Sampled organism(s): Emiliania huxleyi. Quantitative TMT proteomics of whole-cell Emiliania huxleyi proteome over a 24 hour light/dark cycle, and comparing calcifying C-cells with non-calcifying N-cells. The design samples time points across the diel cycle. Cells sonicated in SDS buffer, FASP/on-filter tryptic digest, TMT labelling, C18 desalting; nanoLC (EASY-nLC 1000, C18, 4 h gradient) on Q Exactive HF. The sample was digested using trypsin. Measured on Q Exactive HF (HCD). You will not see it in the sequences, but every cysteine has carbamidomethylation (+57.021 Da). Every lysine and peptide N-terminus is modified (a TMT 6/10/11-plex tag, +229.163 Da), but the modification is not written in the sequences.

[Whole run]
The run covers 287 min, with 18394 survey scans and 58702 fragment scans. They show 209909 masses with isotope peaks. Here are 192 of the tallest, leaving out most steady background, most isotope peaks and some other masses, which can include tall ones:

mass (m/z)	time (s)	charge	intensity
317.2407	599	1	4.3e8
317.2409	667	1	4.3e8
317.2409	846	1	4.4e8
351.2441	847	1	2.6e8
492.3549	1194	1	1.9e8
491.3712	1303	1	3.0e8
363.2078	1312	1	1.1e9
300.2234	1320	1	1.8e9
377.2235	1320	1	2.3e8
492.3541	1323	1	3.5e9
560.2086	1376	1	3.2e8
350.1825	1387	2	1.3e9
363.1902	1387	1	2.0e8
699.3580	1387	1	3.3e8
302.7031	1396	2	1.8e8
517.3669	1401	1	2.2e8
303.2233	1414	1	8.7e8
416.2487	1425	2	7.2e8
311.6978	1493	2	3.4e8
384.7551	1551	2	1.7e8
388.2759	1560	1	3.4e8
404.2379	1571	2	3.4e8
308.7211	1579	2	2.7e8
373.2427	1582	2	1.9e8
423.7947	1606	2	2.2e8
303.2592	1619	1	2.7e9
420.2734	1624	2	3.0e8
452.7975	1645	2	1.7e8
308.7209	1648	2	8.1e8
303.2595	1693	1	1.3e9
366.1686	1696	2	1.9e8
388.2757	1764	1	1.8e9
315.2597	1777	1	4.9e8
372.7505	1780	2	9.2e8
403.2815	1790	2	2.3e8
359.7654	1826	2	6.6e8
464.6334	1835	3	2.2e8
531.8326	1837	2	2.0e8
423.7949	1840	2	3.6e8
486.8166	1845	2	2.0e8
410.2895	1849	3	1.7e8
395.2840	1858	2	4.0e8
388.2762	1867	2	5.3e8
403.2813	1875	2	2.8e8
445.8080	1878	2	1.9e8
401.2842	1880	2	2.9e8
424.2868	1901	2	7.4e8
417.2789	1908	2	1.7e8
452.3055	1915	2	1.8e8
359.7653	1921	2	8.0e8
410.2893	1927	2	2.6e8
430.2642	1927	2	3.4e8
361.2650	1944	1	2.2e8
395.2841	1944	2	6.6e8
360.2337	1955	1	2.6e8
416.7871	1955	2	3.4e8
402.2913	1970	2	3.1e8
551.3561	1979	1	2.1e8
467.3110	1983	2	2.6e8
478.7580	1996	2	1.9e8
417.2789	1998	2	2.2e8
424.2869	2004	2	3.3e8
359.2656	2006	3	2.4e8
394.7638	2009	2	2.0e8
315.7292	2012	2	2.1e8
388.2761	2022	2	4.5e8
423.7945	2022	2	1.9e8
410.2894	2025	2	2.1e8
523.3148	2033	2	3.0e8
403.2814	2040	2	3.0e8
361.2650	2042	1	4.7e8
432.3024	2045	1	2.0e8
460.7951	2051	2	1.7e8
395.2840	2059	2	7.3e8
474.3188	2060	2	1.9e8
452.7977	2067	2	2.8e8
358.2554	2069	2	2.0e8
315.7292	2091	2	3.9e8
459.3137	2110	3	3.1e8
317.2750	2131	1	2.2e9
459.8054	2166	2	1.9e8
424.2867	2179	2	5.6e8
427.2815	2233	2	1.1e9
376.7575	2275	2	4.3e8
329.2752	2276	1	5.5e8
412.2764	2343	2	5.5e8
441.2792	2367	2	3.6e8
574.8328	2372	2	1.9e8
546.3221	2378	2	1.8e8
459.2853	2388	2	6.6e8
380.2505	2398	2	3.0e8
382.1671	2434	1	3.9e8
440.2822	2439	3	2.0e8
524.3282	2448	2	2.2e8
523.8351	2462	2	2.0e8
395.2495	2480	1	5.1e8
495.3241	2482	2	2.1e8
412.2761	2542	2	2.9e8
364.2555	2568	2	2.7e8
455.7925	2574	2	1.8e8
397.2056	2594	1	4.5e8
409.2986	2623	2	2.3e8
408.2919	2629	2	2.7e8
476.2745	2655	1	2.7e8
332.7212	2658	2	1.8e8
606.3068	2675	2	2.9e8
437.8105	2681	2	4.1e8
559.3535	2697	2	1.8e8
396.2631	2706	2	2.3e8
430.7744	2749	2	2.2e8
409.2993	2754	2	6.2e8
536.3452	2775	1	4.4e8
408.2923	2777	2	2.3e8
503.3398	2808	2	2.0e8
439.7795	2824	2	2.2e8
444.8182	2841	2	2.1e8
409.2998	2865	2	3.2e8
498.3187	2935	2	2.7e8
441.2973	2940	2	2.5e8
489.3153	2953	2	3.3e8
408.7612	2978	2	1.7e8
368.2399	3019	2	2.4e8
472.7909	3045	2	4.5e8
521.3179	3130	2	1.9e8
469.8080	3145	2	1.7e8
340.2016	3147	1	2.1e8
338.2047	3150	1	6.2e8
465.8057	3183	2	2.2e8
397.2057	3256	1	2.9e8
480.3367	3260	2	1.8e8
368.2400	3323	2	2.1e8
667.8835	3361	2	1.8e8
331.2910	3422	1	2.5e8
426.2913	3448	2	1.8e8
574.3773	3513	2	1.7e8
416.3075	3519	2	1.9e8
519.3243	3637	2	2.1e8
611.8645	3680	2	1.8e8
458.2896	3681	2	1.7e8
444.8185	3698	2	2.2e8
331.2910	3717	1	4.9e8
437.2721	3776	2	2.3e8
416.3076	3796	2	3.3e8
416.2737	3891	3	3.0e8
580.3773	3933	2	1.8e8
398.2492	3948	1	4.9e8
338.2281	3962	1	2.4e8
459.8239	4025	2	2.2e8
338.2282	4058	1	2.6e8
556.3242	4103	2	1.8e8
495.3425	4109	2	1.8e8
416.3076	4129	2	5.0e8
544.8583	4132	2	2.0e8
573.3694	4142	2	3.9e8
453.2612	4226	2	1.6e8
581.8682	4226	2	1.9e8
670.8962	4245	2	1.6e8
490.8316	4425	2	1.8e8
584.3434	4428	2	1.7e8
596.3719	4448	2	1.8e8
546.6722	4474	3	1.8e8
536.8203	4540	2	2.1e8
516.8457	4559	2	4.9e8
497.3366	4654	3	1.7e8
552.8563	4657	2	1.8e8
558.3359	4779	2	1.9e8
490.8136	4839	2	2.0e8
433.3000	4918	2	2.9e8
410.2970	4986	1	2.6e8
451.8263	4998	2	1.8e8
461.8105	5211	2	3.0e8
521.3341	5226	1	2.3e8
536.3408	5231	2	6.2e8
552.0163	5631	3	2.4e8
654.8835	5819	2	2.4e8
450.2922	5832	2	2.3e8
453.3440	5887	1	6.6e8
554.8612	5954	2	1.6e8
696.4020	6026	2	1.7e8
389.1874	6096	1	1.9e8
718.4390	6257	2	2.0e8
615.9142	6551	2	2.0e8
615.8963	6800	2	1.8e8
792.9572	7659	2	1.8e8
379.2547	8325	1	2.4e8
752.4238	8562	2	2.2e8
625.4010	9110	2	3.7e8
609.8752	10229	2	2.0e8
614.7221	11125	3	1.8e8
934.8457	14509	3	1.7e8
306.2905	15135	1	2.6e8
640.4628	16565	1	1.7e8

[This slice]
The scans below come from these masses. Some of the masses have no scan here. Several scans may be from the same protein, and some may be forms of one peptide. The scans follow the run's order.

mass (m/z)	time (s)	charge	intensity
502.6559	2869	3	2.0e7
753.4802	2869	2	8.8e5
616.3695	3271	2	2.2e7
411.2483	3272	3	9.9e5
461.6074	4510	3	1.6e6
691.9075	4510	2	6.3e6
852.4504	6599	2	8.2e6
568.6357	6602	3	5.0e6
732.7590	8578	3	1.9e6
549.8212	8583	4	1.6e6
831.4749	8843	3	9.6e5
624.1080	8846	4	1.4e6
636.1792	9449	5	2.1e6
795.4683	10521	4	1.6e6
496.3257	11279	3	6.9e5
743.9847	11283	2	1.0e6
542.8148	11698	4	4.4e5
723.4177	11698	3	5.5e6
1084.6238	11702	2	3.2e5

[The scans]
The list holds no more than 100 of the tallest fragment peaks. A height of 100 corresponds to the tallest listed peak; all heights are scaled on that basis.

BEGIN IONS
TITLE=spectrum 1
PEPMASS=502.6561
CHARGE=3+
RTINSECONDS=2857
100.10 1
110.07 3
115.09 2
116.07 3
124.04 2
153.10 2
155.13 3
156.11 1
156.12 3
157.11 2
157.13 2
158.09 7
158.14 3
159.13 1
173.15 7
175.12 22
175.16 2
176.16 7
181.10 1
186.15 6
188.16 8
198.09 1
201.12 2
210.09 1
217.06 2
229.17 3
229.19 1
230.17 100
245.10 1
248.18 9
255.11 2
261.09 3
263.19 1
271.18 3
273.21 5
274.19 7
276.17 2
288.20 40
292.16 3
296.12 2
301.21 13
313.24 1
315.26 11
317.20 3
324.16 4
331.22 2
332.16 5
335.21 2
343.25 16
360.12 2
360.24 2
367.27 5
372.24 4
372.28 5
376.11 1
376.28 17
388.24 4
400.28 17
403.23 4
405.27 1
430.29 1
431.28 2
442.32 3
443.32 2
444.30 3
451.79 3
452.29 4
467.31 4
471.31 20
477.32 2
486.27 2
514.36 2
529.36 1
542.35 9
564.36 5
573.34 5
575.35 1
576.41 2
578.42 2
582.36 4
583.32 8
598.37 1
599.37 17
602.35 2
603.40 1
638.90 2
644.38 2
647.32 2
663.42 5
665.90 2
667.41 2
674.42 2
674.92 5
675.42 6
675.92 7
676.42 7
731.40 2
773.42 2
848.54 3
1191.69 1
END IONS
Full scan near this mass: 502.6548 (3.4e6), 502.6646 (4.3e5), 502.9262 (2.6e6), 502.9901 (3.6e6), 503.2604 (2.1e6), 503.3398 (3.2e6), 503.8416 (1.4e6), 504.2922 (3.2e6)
Fragment annotation: 230.17 intact tag, 376.28 y(1), 343.25 b(1), 315.26 a(1), 573.34 b(3), 367.27 y(2)²⁺, 467.31 y(4)²⁺, 582.36 y(6)²⁺, 444.30 b(2), 644.38 b(4), 773.42 b(5)
Candidate: LTEAEKK
Match confidence: probable

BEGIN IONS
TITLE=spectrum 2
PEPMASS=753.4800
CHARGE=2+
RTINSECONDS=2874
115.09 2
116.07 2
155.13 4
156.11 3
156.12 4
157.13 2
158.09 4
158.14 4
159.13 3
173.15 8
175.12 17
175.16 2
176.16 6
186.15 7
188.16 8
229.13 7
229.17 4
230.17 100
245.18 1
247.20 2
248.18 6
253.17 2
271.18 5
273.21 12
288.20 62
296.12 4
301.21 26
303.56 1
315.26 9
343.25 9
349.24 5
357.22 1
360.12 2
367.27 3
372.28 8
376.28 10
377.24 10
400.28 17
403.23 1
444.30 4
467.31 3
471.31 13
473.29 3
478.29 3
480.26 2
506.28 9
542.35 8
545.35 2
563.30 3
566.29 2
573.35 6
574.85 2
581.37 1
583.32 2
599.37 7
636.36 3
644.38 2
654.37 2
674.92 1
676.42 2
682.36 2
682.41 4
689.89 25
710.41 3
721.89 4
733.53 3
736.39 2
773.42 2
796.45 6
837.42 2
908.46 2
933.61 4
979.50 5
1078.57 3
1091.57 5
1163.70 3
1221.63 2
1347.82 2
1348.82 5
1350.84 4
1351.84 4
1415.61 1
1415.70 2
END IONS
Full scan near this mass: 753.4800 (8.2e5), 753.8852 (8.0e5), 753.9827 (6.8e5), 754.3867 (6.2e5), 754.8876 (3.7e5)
The same neutral mass as scan 1, at another charge and at about the same time. The peaks in common include scan 1's b(1), b(2), b(3), b(4), b(5), y(1) and y(4)²⁺.
Fragment annotation: 230.17 intact tag, 376.28 y(1), 315.26 a(1), 343.25 b(1), 573.35 b(3), 933.61 y(4), 444.30 b(2), 733.53 y(2), 1163.70 y(6), 467.31 y(4)²⁺, 773.42 b(5), 644.38 b(4), 545.35 a(3)
Candidate: LTEAEKK
Match confidence: probable

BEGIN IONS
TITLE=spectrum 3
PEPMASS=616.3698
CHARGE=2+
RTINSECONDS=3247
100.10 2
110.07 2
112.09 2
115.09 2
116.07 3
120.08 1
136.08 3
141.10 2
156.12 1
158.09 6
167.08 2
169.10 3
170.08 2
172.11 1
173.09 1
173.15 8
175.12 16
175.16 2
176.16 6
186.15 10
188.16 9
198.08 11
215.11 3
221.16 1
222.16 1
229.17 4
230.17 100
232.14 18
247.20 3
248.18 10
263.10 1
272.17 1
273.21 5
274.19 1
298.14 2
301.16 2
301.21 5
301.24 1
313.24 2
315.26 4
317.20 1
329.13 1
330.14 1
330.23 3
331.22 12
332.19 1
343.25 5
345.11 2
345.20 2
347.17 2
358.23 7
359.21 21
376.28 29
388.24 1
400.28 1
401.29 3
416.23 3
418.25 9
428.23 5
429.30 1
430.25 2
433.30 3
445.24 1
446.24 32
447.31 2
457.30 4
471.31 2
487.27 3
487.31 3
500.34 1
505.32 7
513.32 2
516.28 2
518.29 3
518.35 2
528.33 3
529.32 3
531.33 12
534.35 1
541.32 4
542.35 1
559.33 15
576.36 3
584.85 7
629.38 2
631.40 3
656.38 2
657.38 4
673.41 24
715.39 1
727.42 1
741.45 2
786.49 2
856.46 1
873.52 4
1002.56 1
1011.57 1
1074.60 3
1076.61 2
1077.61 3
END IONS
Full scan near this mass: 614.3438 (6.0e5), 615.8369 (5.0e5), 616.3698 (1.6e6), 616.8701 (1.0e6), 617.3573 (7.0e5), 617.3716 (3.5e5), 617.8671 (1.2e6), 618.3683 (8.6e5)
Fragment annotation: 230.17 intact tag, 446.24 b(2), 376.28 y(1), 673.41 y(4), 359.21 b(1), 559.33 b(3), 531.33 a(3), 331.22 a(1), 418.25 a(2), 505.32 y(2), 428.23 b(2)-H2O, 541.32 b(3)-H2O, 873.52 y(6), 576.36 y(3), 487.31 y(2)-H2O, 298.14 int. PAE, 786.49 y(5), 656.38 b(4), 727.42 b(5), 856.46 b(6)
Candidate: ESLPAEK
Match confidence: secure

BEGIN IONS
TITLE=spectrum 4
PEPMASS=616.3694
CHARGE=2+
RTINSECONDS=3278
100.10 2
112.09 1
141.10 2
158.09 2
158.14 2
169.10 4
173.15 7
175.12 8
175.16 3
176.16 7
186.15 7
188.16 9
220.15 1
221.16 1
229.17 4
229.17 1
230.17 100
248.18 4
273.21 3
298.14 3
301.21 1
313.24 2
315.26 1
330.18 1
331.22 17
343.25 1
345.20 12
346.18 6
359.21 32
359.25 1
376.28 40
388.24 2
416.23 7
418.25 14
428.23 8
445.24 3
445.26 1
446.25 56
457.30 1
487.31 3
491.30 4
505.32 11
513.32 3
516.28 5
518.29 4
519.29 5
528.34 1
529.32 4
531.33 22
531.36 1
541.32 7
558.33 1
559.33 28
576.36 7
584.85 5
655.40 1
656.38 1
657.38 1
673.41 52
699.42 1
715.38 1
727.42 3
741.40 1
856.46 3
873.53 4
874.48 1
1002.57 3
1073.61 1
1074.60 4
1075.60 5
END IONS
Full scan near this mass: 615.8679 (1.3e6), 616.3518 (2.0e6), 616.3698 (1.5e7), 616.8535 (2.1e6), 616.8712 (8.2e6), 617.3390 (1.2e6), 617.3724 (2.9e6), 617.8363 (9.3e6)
The same precursor as scan 3. Shared peaks include that scan's b(4), b(5), b(6), y(1), y(2), y(3), y(4) and y(6).
Fragment annotation: 230.17 intact tag, 446.25 b(2), 673.41 y(4), 376.28 y(1), 359.21 b(1), 559.33 b(3), 531.33 a(3), 331.22 a(1), 418.25 a(2), 505.32 y(2), 428.23 b(2)-H2O, 541.32 b(3)-H2O, 576.36 y(3), 873.53 y(6), 169.10 int. PA, 298.14 int. PAE, 856.46 b(6), 487.31 y(2)-H2O, 727.42 b(5), 141.10 int. PA-CO, 359.25 y(1)-NH3, 655.40 y(4)-H2O, 699.42 a(5), 656.38 b(4)
Candidate: ESLPAEK
Match confidence: secure

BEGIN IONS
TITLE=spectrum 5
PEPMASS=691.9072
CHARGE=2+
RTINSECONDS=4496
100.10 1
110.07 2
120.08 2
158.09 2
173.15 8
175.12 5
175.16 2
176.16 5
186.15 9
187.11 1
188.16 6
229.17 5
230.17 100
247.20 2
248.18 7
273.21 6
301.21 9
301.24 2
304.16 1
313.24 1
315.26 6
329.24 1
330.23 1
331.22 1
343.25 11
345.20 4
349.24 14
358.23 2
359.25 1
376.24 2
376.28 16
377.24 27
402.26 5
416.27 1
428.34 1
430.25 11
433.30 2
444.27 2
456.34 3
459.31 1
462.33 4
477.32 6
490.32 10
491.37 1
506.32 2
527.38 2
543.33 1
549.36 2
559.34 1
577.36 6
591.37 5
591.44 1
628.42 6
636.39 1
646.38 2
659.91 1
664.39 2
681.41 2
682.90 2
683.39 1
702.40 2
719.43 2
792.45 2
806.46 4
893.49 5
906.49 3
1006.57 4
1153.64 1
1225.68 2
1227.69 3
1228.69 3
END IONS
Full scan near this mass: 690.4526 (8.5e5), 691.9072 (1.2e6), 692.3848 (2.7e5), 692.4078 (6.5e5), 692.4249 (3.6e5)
Fragment annotation: 230.17 intact tag, 377.24 b(1), 376.28 y(1), 349.24 a(1), 490.32 b(2), 477.32 y(2), 577.36 b(3), 893.49 y(6), 591.37 y(3), 462.33 a(2), 806.46 y(5), 1006.57 y(7), 906.49 b(6), 792.45 b(5), 120.08 immonium F, 664.39 b(4), 646.38 b(4)-H2O, 719.43 y(4), 682.90 precursor-H2O²⁺, 702.40 y(4)-NH3, 549.36 a(3), 559.34 b(3)-H2O, 683.39 precursor-NH3²⁺, 636.39 a(4), 459.31 y(2)-H2O, 359.25 y(1)-NH3
Candidate: FLSSQNTK
Match confidence: secure

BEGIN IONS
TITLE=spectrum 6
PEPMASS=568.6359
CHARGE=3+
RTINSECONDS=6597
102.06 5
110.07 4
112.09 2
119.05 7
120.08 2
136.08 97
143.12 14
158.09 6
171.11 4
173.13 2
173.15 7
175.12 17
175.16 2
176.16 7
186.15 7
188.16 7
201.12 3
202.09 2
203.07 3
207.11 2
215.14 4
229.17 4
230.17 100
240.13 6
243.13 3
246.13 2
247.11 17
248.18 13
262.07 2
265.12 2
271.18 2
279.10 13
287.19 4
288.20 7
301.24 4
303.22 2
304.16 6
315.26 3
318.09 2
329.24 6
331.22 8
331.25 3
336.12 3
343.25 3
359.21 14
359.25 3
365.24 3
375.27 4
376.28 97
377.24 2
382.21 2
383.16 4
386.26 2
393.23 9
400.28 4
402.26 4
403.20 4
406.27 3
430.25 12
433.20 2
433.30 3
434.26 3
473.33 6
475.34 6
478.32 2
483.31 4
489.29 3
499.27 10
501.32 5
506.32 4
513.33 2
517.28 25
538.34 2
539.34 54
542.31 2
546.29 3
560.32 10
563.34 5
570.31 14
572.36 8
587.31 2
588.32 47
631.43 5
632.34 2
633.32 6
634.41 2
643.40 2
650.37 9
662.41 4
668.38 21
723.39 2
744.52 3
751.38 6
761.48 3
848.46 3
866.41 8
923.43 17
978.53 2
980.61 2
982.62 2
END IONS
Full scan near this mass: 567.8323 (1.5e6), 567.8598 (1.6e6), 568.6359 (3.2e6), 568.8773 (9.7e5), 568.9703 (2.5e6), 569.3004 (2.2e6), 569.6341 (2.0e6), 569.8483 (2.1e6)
Fragment annotation: 230.17 intact tag, 136.08 immonium Y, 376.28 y(1), 539.34 y(2), 588.32 b(4), 517.28 b(3), 668.38 y(3), 923.43 b(7), 143.12 int. GL-CO, 359.21 b(1), 570.31 b(4)-H2O, 279.10 int. YD, 430.25 b(2), 499.27 b(3)-H2O, 560.32 a(4), 650.37 y(3)-H2O, 331.22 a(1), 866.41 b(6), 751.38 b(5), 102.06 immonium E, 215.14 int. LE-CO, 171.11 int. GL, 402.26 a(2), 359.25 y(1)-NH3, 489.29 a(3), 243.13 int. LE, 336.12 int. YDG, 723.39 a(5)
Candidate: EASAYDGLEYK
Match confidence: secure
Likely also present: VATAASDDLSLEER/3 at m/z 569.30, with 175.12 y(1), 304.16 y(2), 400.28 b(2), 433.20 y(3), 501.32 b(3), 546.29 y(4), 572.36 b(4), 633.32 y(5), 643.40 b(5)

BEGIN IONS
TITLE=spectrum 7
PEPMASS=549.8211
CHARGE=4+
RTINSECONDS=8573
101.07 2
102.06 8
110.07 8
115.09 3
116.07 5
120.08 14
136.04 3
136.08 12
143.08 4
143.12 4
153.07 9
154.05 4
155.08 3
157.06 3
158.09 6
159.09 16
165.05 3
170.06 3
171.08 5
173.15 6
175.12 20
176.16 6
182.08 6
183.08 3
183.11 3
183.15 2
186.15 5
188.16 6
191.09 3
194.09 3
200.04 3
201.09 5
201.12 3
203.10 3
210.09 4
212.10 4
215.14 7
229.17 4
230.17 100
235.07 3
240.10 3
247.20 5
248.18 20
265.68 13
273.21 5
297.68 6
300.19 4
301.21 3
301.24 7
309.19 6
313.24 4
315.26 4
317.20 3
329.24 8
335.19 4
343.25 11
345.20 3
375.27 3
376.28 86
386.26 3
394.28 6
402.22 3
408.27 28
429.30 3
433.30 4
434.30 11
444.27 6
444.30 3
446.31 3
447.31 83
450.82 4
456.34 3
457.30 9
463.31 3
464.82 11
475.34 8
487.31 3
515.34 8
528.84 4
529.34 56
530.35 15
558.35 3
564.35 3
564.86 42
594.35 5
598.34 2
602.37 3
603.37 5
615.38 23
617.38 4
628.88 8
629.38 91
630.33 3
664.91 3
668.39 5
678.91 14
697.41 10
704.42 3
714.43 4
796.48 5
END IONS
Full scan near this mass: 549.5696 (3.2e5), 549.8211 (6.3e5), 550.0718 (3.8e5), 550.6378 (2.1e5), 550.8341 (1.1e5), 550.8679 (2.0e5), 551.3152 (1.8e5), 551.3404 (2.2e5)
Fragment annotation: 230.17 intact tag, 629.38 b(7)²⁺, 376.28 y(1), 447.31 y(2), 529.34 b(5)²⁺, 564.86 b(6)²⁺, 408.27 b(3)²⁺, 530.35 y(3)-CH4SO, 678.91 b(8)²⁺, 265.68 y(3)-CH4SO²⁺, 464.82 b(4)²⁺, 102.06 immonium E, 329.24 b(1), 301.24 a(1), 297.68 y(3)²⁺, 594.35 y(3), 201.09 int. EA, 617.38 y(4)-CH4SO, 714.43 b(9)²⁺, 429.30 y(2)-H2O, 183.08 int. EA-H2O, 235.07 int. SM[Oxidation], 487.31 int. KE, 704.42 y(5)-CH4SO
Candidate: VKELEAEVASSM[Oxidation]AK picked at isotope +1
Match confidence: secure

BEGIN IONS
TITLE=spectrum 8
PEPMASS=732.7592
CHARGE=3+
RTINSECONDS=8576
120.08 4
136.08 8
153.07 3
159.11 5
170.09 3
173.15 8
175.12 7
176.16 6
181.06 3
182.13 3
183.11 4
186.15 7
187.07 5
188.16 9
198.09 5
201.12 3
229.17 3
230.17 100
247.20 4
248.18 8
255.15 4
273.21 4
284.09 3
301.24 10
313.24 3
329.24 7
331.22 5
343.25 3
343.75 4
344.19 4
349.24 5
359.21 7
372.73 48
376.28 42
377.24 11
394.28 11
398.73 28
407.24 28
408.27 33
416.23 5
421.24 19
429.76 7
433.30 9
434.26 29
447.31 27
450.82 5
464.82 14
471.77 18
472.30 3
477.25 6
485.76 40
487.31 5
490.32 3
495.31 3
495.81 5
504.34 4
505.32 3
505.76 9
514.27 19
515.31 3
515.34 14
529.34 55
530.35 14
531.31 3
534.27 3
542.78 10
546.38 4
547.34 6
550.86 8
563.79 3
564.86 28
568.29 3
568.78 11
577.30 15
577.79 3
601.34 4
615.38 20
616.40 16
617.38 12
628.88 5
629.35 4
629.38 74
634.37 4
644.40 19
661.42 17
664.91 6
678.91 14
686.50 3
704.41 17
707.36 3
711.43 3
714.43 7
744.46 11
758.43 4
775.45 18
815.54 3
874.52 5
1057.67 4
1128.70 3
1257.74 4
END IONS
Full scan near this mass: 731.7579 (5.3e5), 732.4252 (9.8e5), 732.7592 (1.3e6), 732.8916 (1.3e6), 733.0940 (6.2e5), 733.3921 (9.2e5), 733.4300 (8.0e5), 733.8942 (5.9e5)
Fragment annotation: 230.17 intact tag, 629.38 b(7)²⁺, 529.34 b(5)²⁺, 376.28 y(1), 408.27 b(3)²⁺, 564.86 b(6)²⁺, 447.31 y(2), 775.45 y(6)-CH4SO, 704.41 y(5)-CH4SO, 530.35 y(3)-CH4SO, 678.91 b(8)²⁺, 464.82 b(4)²⁺, 617.38 y(4)-CH4SO, 301.24 a(1), 329.24 b(1), 714.43 b(9)²⁺, 874.52 y(7)-CH4SO, 343.75 b(2)²⁺, 1057.67 b(5), 1257.74 b(7), 815.54 b(3), 686.50 b(2), 1128.70 b(6)
Candidate: VKELEAEVASSM[Oxidation]AK picked at isotope +1
Match confidence: secure

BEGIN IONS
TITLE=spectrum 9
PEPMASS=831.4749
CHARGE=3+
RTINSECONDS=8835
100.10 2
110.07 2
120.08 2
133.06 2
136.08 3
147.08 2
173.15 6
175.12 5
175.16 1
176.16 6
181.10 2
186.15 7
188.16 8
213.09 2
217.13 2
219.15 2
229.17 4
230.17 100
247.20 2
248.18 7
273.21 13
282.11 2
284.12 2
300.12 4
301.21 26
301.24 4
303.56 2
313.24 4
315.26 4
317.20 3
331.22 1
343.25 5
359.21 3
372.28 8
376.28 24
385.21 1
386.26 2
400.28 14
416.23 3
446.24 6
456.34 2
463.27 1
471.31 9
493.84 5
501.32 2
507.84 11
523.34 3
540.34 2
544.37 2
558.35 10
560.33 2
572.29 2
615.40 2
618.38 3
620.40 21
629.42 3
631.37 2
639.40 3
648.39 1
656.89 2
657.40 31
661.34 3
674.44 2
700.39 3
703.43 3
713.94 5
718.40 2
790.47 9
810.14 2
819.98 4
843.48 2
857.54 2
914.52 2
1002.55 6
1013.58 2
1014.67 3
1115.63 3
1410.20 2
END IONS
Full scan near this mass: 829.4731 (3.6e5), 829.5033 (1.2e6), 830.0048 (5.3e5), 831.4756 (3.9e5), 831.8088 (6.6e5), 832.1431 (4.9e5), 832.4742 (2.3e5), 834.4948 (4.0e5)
Fragment annotation: 230.17 intact tag, 657.40 b(9)²⁺, 301.21 b(1), 376.28 y(1), 620.40 y(3), 400.28 b(2), 273.21 a(1), 507.84 b(6)²⁺, 558.35 b(4), 471.31 b(3), 790.47 y(5)-CH4SO, 372.28 a(2), 1002.55 y(14)-H2O²⁺, 713.94 b(10)²⁺, 300.12 int. PSD, 819.98 b(12)²⁺, 639.40 b(5)-H2O, 1115.63 y(8)-CH4SO, 523.34 y(2), 703.43 y(4)-CH4SO, 1014.67 b(6), 120.08 immonium F, 213.09 int. PD, 540.34 b(4)-H2O, 282.11 int. PSD-H2O, 810.14 precursor-CH4SO³⁺, 615.40 int. ASVK, 544.37 int. SVK, 648.39 b(9)-H2O²⁺
Candidate: AVASVKPSDLPDSM[Oxidation]PFK
Match confidence: secure

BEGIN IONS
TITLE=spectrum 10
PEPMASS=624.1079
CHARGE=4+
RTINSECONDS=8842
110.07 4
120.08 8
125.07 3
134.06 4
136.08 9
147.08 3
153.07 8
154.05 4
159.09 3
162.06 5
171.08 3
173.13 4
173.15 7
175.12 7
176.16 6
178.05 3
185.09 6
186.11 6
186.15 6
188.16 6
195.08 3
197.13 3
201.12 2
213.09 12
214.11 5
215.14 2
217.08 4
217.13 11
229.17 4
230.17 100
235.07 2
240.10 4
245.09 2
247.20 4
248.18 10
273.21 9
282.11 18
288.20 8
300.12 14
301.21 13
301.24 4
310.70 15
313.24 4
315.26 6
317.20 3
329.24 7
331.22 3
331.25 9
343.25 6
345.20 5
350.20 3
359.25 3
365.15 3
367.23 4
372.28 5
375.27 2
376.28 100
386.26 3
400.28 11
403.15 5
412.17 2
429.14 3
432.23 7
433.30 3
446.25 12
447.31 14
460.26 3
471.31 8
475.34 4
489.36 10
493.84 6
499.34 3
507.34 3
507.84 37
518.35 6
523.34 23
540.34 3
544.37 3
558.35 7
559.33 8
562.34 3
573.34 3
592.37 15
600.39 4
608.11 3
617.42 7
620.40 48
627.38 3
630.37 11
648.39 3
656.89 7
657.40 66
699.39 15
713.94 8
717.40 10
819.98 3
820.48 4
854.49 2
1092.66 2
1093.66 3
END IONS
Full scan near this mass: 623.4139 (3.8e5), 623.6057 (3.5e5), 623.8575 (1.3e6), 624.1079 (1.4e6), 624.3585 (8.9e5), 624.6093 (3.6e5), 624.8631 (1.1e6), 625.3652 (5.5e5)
Fragment annotation: 230.17 intact tag, 376.28 y(1), 657.40 b(9)²⁺, 620.40 y(3), 507.84 b(6)²⁺, 523.34 y(2), 282.11 int. PSD-H2O, 310.70 y(3)²⁺, 300.12 int. PSD, 301.21 b(1), 213.09 int. PD, 400.28 b(2), 273.21 a(1), 120.08 immonium F, 713.94 b(10)²⁺, 471.31 b(3), 558.35 b(4), 185.09 int. PS, 372.28 a(2), 820.48 b(12)²⁺ iso1, 648.39 b(9)-H2O²⁺, 540.34 b(4)-H2O, 359.25 y(1)-NH3, 544.37 int. SVK, 819.98 b(12)²⁺, 235.07 int. SM[Oxidation], 854.49 b(13)-H2O²⁺
Candidate: AVASVKPSDLPDSM[Oxidation]PFK picked at isotope +1
Match confidence: secure

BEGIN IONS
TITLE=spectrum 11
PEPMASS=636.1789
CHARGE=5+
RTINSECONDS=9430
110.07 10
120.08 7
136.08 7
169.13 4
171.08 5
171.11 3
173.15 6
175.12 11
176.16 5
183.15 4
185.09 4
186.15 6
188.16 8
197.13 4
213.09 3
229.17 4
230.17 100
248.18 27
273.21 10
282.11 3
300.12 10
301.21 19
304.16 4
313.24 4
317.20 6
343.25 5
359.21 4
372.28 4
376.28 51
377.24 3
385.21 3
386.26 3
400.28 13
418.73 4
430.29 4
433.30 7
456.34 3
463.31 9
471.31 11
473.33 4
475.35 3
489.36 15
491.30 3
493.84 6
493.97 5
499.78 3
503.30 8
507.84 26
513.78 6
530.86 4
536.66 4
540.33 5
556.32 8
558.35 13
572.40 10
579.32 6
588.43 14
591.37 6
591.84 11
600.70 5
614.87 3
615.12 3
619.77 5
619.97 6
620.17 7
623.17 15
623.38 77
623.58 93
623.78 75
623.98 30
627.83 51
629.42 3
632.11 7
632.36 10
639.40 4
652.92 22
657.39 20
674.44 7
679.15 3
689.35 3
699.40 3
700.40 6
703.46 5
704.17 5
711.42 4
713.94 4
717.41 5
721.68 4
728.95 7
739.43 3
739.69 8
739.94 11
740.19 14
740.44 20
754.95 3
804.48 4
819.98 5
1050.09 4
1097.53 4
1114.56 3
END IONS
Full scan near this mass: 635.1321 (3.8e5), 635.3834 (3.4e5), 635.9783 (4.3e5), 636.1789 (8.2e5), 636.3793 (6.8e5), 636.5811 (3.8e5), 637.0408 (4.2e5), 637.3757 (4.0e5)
Compared with scan 9, the neutral mass is about 684.46 Da heavier. The peaks in common include that scan's b(2), b(3), b(4), b(6)²⁺, b(9)²⁺, b(10)²⁺, b(12)²⁺ and y(1).
Fragment annotation: 230.17 intact tag, 623.58 precursor-CH4SO⁵⁺ iso1, 623.38 precursor-CH4SO⁵⁺, 623.78 precursor-CH4SO⁵⁺ iso2, 376.28 y(1), 623.98 precursor-CH4SO⁵⁺ iso3, 507.84 b(6)²⁺, 652.92 y(7)²⁺, 657.39 b(9)²⁺, 301.21 b(1), 489.36 y(2), 588.43 y(3), 558.35 b(4), 400.28 b(2), 471.31 b(3), 300.12 int. PSD, 273.21 a(1), 556.32 y(19)⁵⁺, 120.08 immonium F, 591.37 b(8)-NH3²⁺, 703.46 y(4), 540.33 b(4)-H2O, 717.41 int. PFKD, 819.98 b(12)²⁺, 713.94 b(10)²⁺, 530.86 y(5)²⁺, 372.28 a(2), 639.40 b(5)-H2O, 282.11 int. PSD-H2O
Candidate: AVASVKPSDLPDSM[Oxidation]PFKDVLK
Match confidence: probable

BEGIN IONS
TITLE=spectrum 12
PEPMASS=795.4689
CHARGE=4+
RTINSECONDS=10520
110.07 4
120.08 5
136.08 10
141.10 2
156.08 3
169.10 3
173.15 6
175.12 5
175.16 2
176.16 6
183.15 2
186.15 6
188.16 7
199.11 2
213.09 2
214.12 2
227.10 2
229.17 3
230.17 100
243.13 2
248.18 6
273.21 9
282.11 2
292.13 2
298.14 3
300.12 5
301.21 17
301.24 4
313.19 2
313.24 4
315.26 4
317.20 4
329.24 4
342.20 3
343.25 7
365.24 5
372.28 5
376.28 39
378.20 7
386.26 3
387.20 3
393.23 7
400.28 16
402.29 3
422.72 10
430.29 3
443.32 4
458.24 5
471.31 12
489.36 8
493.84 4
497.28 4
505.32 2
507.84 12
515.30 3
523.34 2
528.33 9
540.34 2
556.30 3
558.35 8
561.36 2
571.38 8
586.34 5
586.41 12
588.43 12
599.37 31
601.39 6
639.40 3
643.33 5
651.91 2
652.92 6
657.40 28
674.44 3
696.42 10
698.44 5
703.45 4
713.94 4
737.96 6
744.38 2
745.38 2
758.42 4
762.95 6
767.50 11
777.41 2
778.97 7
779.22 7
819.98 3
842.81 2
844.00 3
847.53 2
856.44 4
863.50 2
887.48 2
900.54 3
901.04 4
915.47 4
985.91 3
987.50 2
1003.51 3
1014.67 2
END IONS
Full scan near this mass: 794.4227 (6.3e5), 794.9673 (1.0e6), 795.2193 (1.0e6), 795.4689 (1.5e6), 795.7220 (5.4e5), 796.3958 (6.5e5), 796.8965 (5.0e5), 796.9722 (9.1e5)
Fragment annotation: 230.17 intact tag, 376.28 y(1), 657.40 b(9)²⁺, 301.21 b(1), 400.28 b(2), 507.84 b(6)²⁺, 471.31 b(3), 588.43 y(3), 273.21 a(1), 489.36 y(2), 558.35 b(4), 779.22 precursor-CH4SO⁴⁺ iso1, 778.97 precursor-CH4SO⁴⁺, 652.92 y(7)²⁺, 372.28 a(2), 120.08 immonium F, 300.12 int. PSD, 703.45 y(4), 443.32 a(3), 713.94 b(10)²⁺, 639.40 b(5)-H2O, 819.98 b(12)²⁺, 540.34 b(4)-H2O, 1014.67 b(6), 282.11 int. PSD-H2O, 863.50 b(13)²⁺
Candidate: AVASVKPSDLPDSM[Oxidation]PFKDVLK picked at isotope +2
Match confidence: secure

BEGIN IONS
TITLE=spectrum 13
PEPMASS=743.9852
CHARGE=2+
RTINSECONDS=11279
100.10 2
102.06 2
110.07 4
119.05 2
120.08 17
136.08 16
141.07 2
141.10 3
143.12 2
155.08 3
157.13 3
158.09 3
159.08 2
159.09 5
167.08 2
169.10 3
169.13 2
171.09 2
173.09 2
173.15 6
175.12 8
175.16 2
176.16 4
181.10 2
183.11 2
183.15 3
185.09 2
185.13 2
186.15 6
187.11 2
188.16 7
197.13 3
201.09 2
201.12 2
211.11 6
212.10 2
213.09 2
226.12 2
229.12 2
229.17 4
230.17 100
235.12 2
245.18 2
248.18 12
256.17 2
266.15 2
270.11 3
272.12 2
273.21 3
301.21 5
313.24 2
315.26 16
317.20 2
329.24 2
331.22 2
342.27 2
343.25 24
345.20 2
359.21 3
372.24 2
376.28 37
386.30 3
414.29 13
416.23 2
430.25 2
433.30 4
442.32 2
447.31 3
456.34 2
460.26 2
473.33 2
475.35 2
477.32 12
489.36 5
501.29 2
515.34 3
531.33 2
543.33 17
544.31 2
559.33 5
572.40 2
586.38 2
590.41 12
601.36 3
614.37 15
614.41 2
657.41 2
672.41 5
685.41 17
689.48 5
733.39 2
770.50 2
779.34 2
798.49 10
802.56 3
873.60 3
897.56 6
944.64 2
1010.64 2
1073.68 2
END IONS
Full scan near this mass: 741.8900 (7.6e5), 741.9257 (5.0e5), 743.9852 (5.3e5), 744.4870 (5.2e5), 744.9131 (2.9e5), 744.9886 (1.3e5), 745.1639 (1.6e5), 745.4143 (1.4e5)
Fragment annotation: 230.17 intact tag, 376.28 y(1), 343.25 b(1), 685.41 b(5), 543.33 b(3), 315.26 a(1), 614.37 b(4), 414.29 b(2), 477.32 y(2), 590.41 y(3), 798.49 b(6), 897.56 b(7), 689.48 y(4), 515.34 a(3), 873.60 y(6), 802.56 y(5), 386.30 a(2), 586.38 a(4), 272.12 int. AEA, 572.40 y(3)-H2O, 944.64 y(7), 256.17 int. AAL, 770.50 a(6), 102.06 immonium E, 657.41 a(5), 1073.68 y(8), 1010.64 b(8)
Candidate: LAEAALVLTK
Match confidence: secure

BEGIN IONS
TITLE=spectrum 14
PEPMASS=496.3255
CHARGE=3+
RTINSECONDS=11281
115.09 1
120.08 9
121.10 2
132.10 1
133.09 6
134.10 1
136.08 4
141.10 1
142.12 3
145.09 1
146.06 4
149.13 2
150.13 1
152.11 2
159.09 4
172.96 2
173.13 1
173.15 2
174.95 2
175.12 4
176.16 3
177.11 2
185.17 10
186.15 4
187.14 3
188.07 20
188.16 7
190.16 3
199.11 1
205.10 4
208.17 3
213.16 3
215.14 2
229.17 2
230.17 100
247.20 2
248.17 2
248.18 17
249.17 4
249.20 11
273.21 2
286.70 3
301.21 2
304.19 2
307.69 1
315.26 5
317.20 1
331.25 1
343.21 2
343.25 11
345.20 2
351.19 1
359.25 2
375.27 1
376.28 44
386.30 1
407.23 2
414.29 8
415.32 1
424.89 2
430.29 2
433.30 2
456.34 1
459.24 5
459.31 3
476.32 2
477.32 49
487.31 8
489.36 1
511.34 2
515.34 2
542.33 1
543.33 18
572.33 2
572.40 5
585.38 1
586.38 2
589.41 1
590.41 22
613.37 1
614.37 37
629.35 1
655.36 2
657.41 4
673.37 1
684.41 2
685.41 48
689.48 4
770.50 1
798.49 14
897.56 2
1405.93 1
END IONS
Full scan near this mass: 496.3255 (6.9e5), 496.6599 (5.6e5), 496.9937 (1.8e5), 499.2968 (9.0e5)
Same neutral mass as scan 13, at another charge and at about the same time. Recurring here: that scan's b(4), b(5), b(6), b(7), y(1), y(2), y(3) and y(4).
Fragment annotation: 230.17 intact tag, 477.32 y(2), 685.41 b(5), 376.28 y(1), 614.37 b(4), 590.41 y(3), 543.33 b(3), 798.49 b(6), 343.25 b(1), 185.17 int. LV-CO, 414.29 b(2), 572.40 y(3)-H2O, 315.26 a(1), 689.48 y(4), 657.41 a(5), 286.70 y(3)-H2O²⁺, 459.31 y(2)-H2O, 213.16 int. LV, 187.14 int. LT-CO, 586.38 a(4), 897.56 b(7), 215.14 int. LT, 359.25 y(1)-NH3, 515.34 a(3), 770.50 a(6), 386.30 a(2)
Candidate: LAEAALVLTK
Match confidence: secure

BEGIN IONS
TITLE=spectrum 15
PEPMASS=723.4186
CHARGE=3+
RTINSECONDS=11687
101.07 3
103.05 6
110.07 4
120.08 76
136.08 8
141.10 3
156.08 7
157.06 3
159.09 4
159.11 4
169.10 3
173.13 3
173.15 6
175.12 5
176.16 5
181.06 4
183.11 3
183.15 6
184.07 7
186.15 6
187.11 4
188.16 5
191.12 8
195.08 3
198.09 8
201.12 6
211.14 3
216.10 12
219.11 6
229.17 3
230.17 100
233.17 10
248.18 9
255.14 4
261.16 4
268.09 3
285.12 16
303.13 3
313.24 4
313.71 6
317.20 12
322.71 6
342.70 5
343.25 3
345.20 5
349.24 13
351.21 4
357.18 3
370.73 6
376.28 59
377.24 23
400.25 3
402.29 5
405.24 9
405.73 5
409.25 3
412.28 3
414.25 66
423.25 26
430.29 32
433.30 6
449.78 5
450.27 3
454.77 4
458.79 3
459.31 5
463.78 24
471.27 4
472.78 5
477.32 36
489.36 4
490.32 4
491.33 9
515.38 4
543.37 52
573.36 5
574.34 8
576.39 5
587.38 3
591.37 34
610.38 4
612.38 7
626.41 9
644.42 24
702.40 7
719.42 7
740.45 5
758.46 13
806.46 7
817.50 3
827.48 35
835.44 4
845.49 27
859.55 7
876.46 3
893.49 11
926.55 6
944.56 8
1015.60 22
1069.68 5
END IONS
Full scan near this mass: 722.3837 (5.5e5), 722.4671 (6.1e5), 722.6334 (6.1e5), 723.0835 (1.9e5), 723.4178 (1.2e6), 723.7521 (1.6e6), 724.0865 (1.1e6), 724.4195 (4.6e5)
Relative to scan 5, the neutral mass is about 785.43 Da heavier. Recurring here: scan 5's y(1), y(2), y(3), y(4), y(5) and y(6).
Fragment annotation: 230.17 intact tag, 120.08 immonium F, 376.28 y(1), 543.37 b(3), 477.32 y(2), 827.48 b(6)-H2O, 591.37 y(3), 430.29 b(2), 845.49 b(6), 644.42 b(4), 1015.60 b(8), 285.12 int. TNS-H2O, 758.46 b(5), 317.20 b(1), 216.10 int. TN, 893.49 y(6), 233.17 int. FL-CO, 626.41 b(4)-H2O, 191.12 int. AF-CO, 574.34 y(3)-NH3, 944.56 b(7), 198.09 int. TN-H2O, 806.46 y(5), 702.40 y(4)-NH3, 719.42 y(4), 219.11 int. AF, 926.55 b(7)-H2O, 201.12 int. LS, 573.36 y(3)-H2O, 402.29 a(2), 459.31 y(2)-H2O, 740.45 b(5)-H2O, 351.21 y(4)-H2O²⁺, 159.11 int. SV-CO, 515.38 a(3), 261.16 int. FL, 187.11 int. SV, 412.28 b(2)-H2O, 101.07 immonium Q, 876.46 y(6)-NH3, 817.50 a(6), 173.13 int. LS-CO, 169.10 int. SV-H2O, 183.11 int. LS-H2O, 303.13 int. TNS
Candidate: SIITNSVAFLSSQNTK
Match confidence: secure

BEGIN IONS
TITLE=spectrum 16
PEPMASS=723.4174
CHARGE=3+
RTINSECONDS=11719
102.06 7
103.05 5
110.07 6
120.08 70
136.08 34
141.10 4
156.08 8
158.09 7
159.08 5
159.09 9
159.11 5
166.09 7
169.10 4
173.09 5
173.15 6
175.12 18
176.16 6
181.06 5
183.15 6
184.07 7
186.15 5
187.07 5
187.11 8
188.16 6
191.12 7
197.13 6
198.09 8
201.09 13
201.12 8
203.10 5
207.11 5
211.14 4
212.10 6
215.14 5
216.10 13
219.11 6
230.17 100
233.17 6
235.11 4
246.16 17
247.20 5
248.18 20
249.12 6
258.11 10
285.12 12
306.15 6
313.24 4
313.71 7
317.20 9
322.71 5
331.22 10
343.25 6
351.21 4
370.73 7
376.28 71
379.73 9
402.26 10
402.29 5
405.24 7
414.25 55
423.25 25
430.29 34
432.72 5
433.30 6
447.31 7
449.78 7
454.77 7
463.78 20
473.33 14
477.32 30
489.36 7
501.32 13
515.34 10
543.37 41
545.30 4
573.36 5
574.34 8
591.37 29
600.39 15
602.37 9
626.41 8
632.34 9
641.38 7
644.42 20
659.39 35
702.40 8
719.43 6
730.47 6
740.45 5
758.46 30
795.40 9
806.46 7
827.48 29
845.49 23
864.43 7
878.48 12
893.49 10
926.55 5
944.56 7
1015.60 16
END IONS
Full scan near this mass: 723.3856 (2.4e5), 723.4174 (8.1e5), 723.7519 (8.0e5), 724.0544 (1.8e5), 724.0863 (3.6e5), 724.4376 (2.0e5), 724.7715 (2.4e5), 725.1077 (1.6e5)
The same precursor as scan 15. Shared peaks include that scan's b(7), b(8), y(1), y(2), y(3), y(4), y(5) and y(6).
Fragment annotation: 230.17 intact tag, 376.28 y(1), 120.08 immonium F, 543.37 b(3), 430.29 b(2), 758.46 b(5), 477.32 y(2), 827.48 b(6)-H2O, 591.37 y(3), 845.49 b(6), 644.42 b(4), 1015.60 b(8), 893.49 y(6), 317.20 b(1), 626.41 b(4)-H2O, 702.40 y(4)-NH3, 574.34 y(3)-NH3, 806.46 y(5), 944.56 b(7), 730.47 a(5), 719.43 y(4), 573.36 y(3)-H2O, 402.29 a(2), 926.55 b(7)-H2O, 740.45 b(5)-H2O, 351.21 y(4)-H2O²⁺
Candidate: SIITNSVAFLSSQNTK
Match confidence: secure

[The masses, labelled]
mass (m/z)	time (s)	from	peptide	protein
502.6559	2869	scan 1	LTEAEKK	Uncharacterized protein (A0A7S3TCX4)
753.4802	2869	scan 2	LTEAEKK	Uncharacterized protein (A0A7S3TCX4)
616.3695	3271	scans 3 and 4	ESLPAEK	Uncharacterized protein (A0A7S3TCX4)
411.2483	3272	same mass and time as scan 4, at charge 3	ESLPAEK	Uncharacterized protein (A0A7S3TCX4)
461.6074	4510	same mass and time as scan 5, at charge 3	FLSSQNTK	Uncharacterized protein (A0A7S3TCX4)
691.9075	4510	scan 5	FLSSQNTK	Uncharacterized protein (A0A7S3TCX4)
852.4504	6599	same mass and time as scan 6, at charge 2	EASAYDGLEYK	Uncharacterized protein (A0A7S3TCX4)
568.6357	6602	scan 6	EASAYDGLEYK	Uncharacterized protein (A0A7S3TCX4)
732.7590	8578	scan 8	VKELEAEVASSM[Oxidation]AK picked at isotope +1	Uncharacterized protein (A0A7S3TCX4)
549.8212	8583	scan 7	VKELEAEVASSM[Oxidation]AK picked at isotope +1	Uncharacterized protein (A0A7S3TCX4)
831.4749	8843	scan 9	AVASVKPSDLPDSM[Oxidation]PFK	Uncharacterized protein (A0A7S3TCX4)
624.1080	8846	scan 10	AVASVKPSDLPDSM[Oxidation]PFK picked at isotope +1	Uncharacterized protein (A0A7S3TCX4)
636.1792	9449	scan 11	AVASVKPSDLPDSM[Oxidation]PFKDVLK	Uncharacterized protein (A0A7S3TCX4)
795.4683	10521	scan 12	AVASVKPSDLPDSM[Oxidation]PFKDVLK picked at isotope +2	Uncharacterized protein (A0A7S3TCX4)
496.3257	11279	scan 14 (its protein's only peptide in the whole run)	LAEAALVLTK	Sugar phosphate phosphatase (R1FP47) (rests on one peptide)
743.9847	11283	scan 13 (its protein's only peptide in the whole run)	LAEAALVLTK	Sugar phosphate phosphatase (R1FP47) (rests on one peptide)
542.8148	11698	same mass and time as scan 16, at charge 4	SIITNSVAFLSSQNTK	Uncharacterized protein (A0A7S3TCX4)
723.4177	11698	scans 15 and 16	SIITNSVAFLSSQNTK	Uncharacterized protein (A0A7S3TCX4)
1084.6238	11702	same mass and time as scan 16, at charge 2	SIITNSVAFLSSQNTK	Uncharacterized protein (A0A7S3TCX4)

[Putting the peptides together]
- Scans 1, 2, 3, 4, 5, 6, 7, 8, 9, 10, 11, 12, 15 and 16: 8 peptides of Uncharacterized protein (EHUX00137_LOCUS35441, A0A7S3TCX4). These scans cover residues 230-263 and 270-311 of its 313 residues.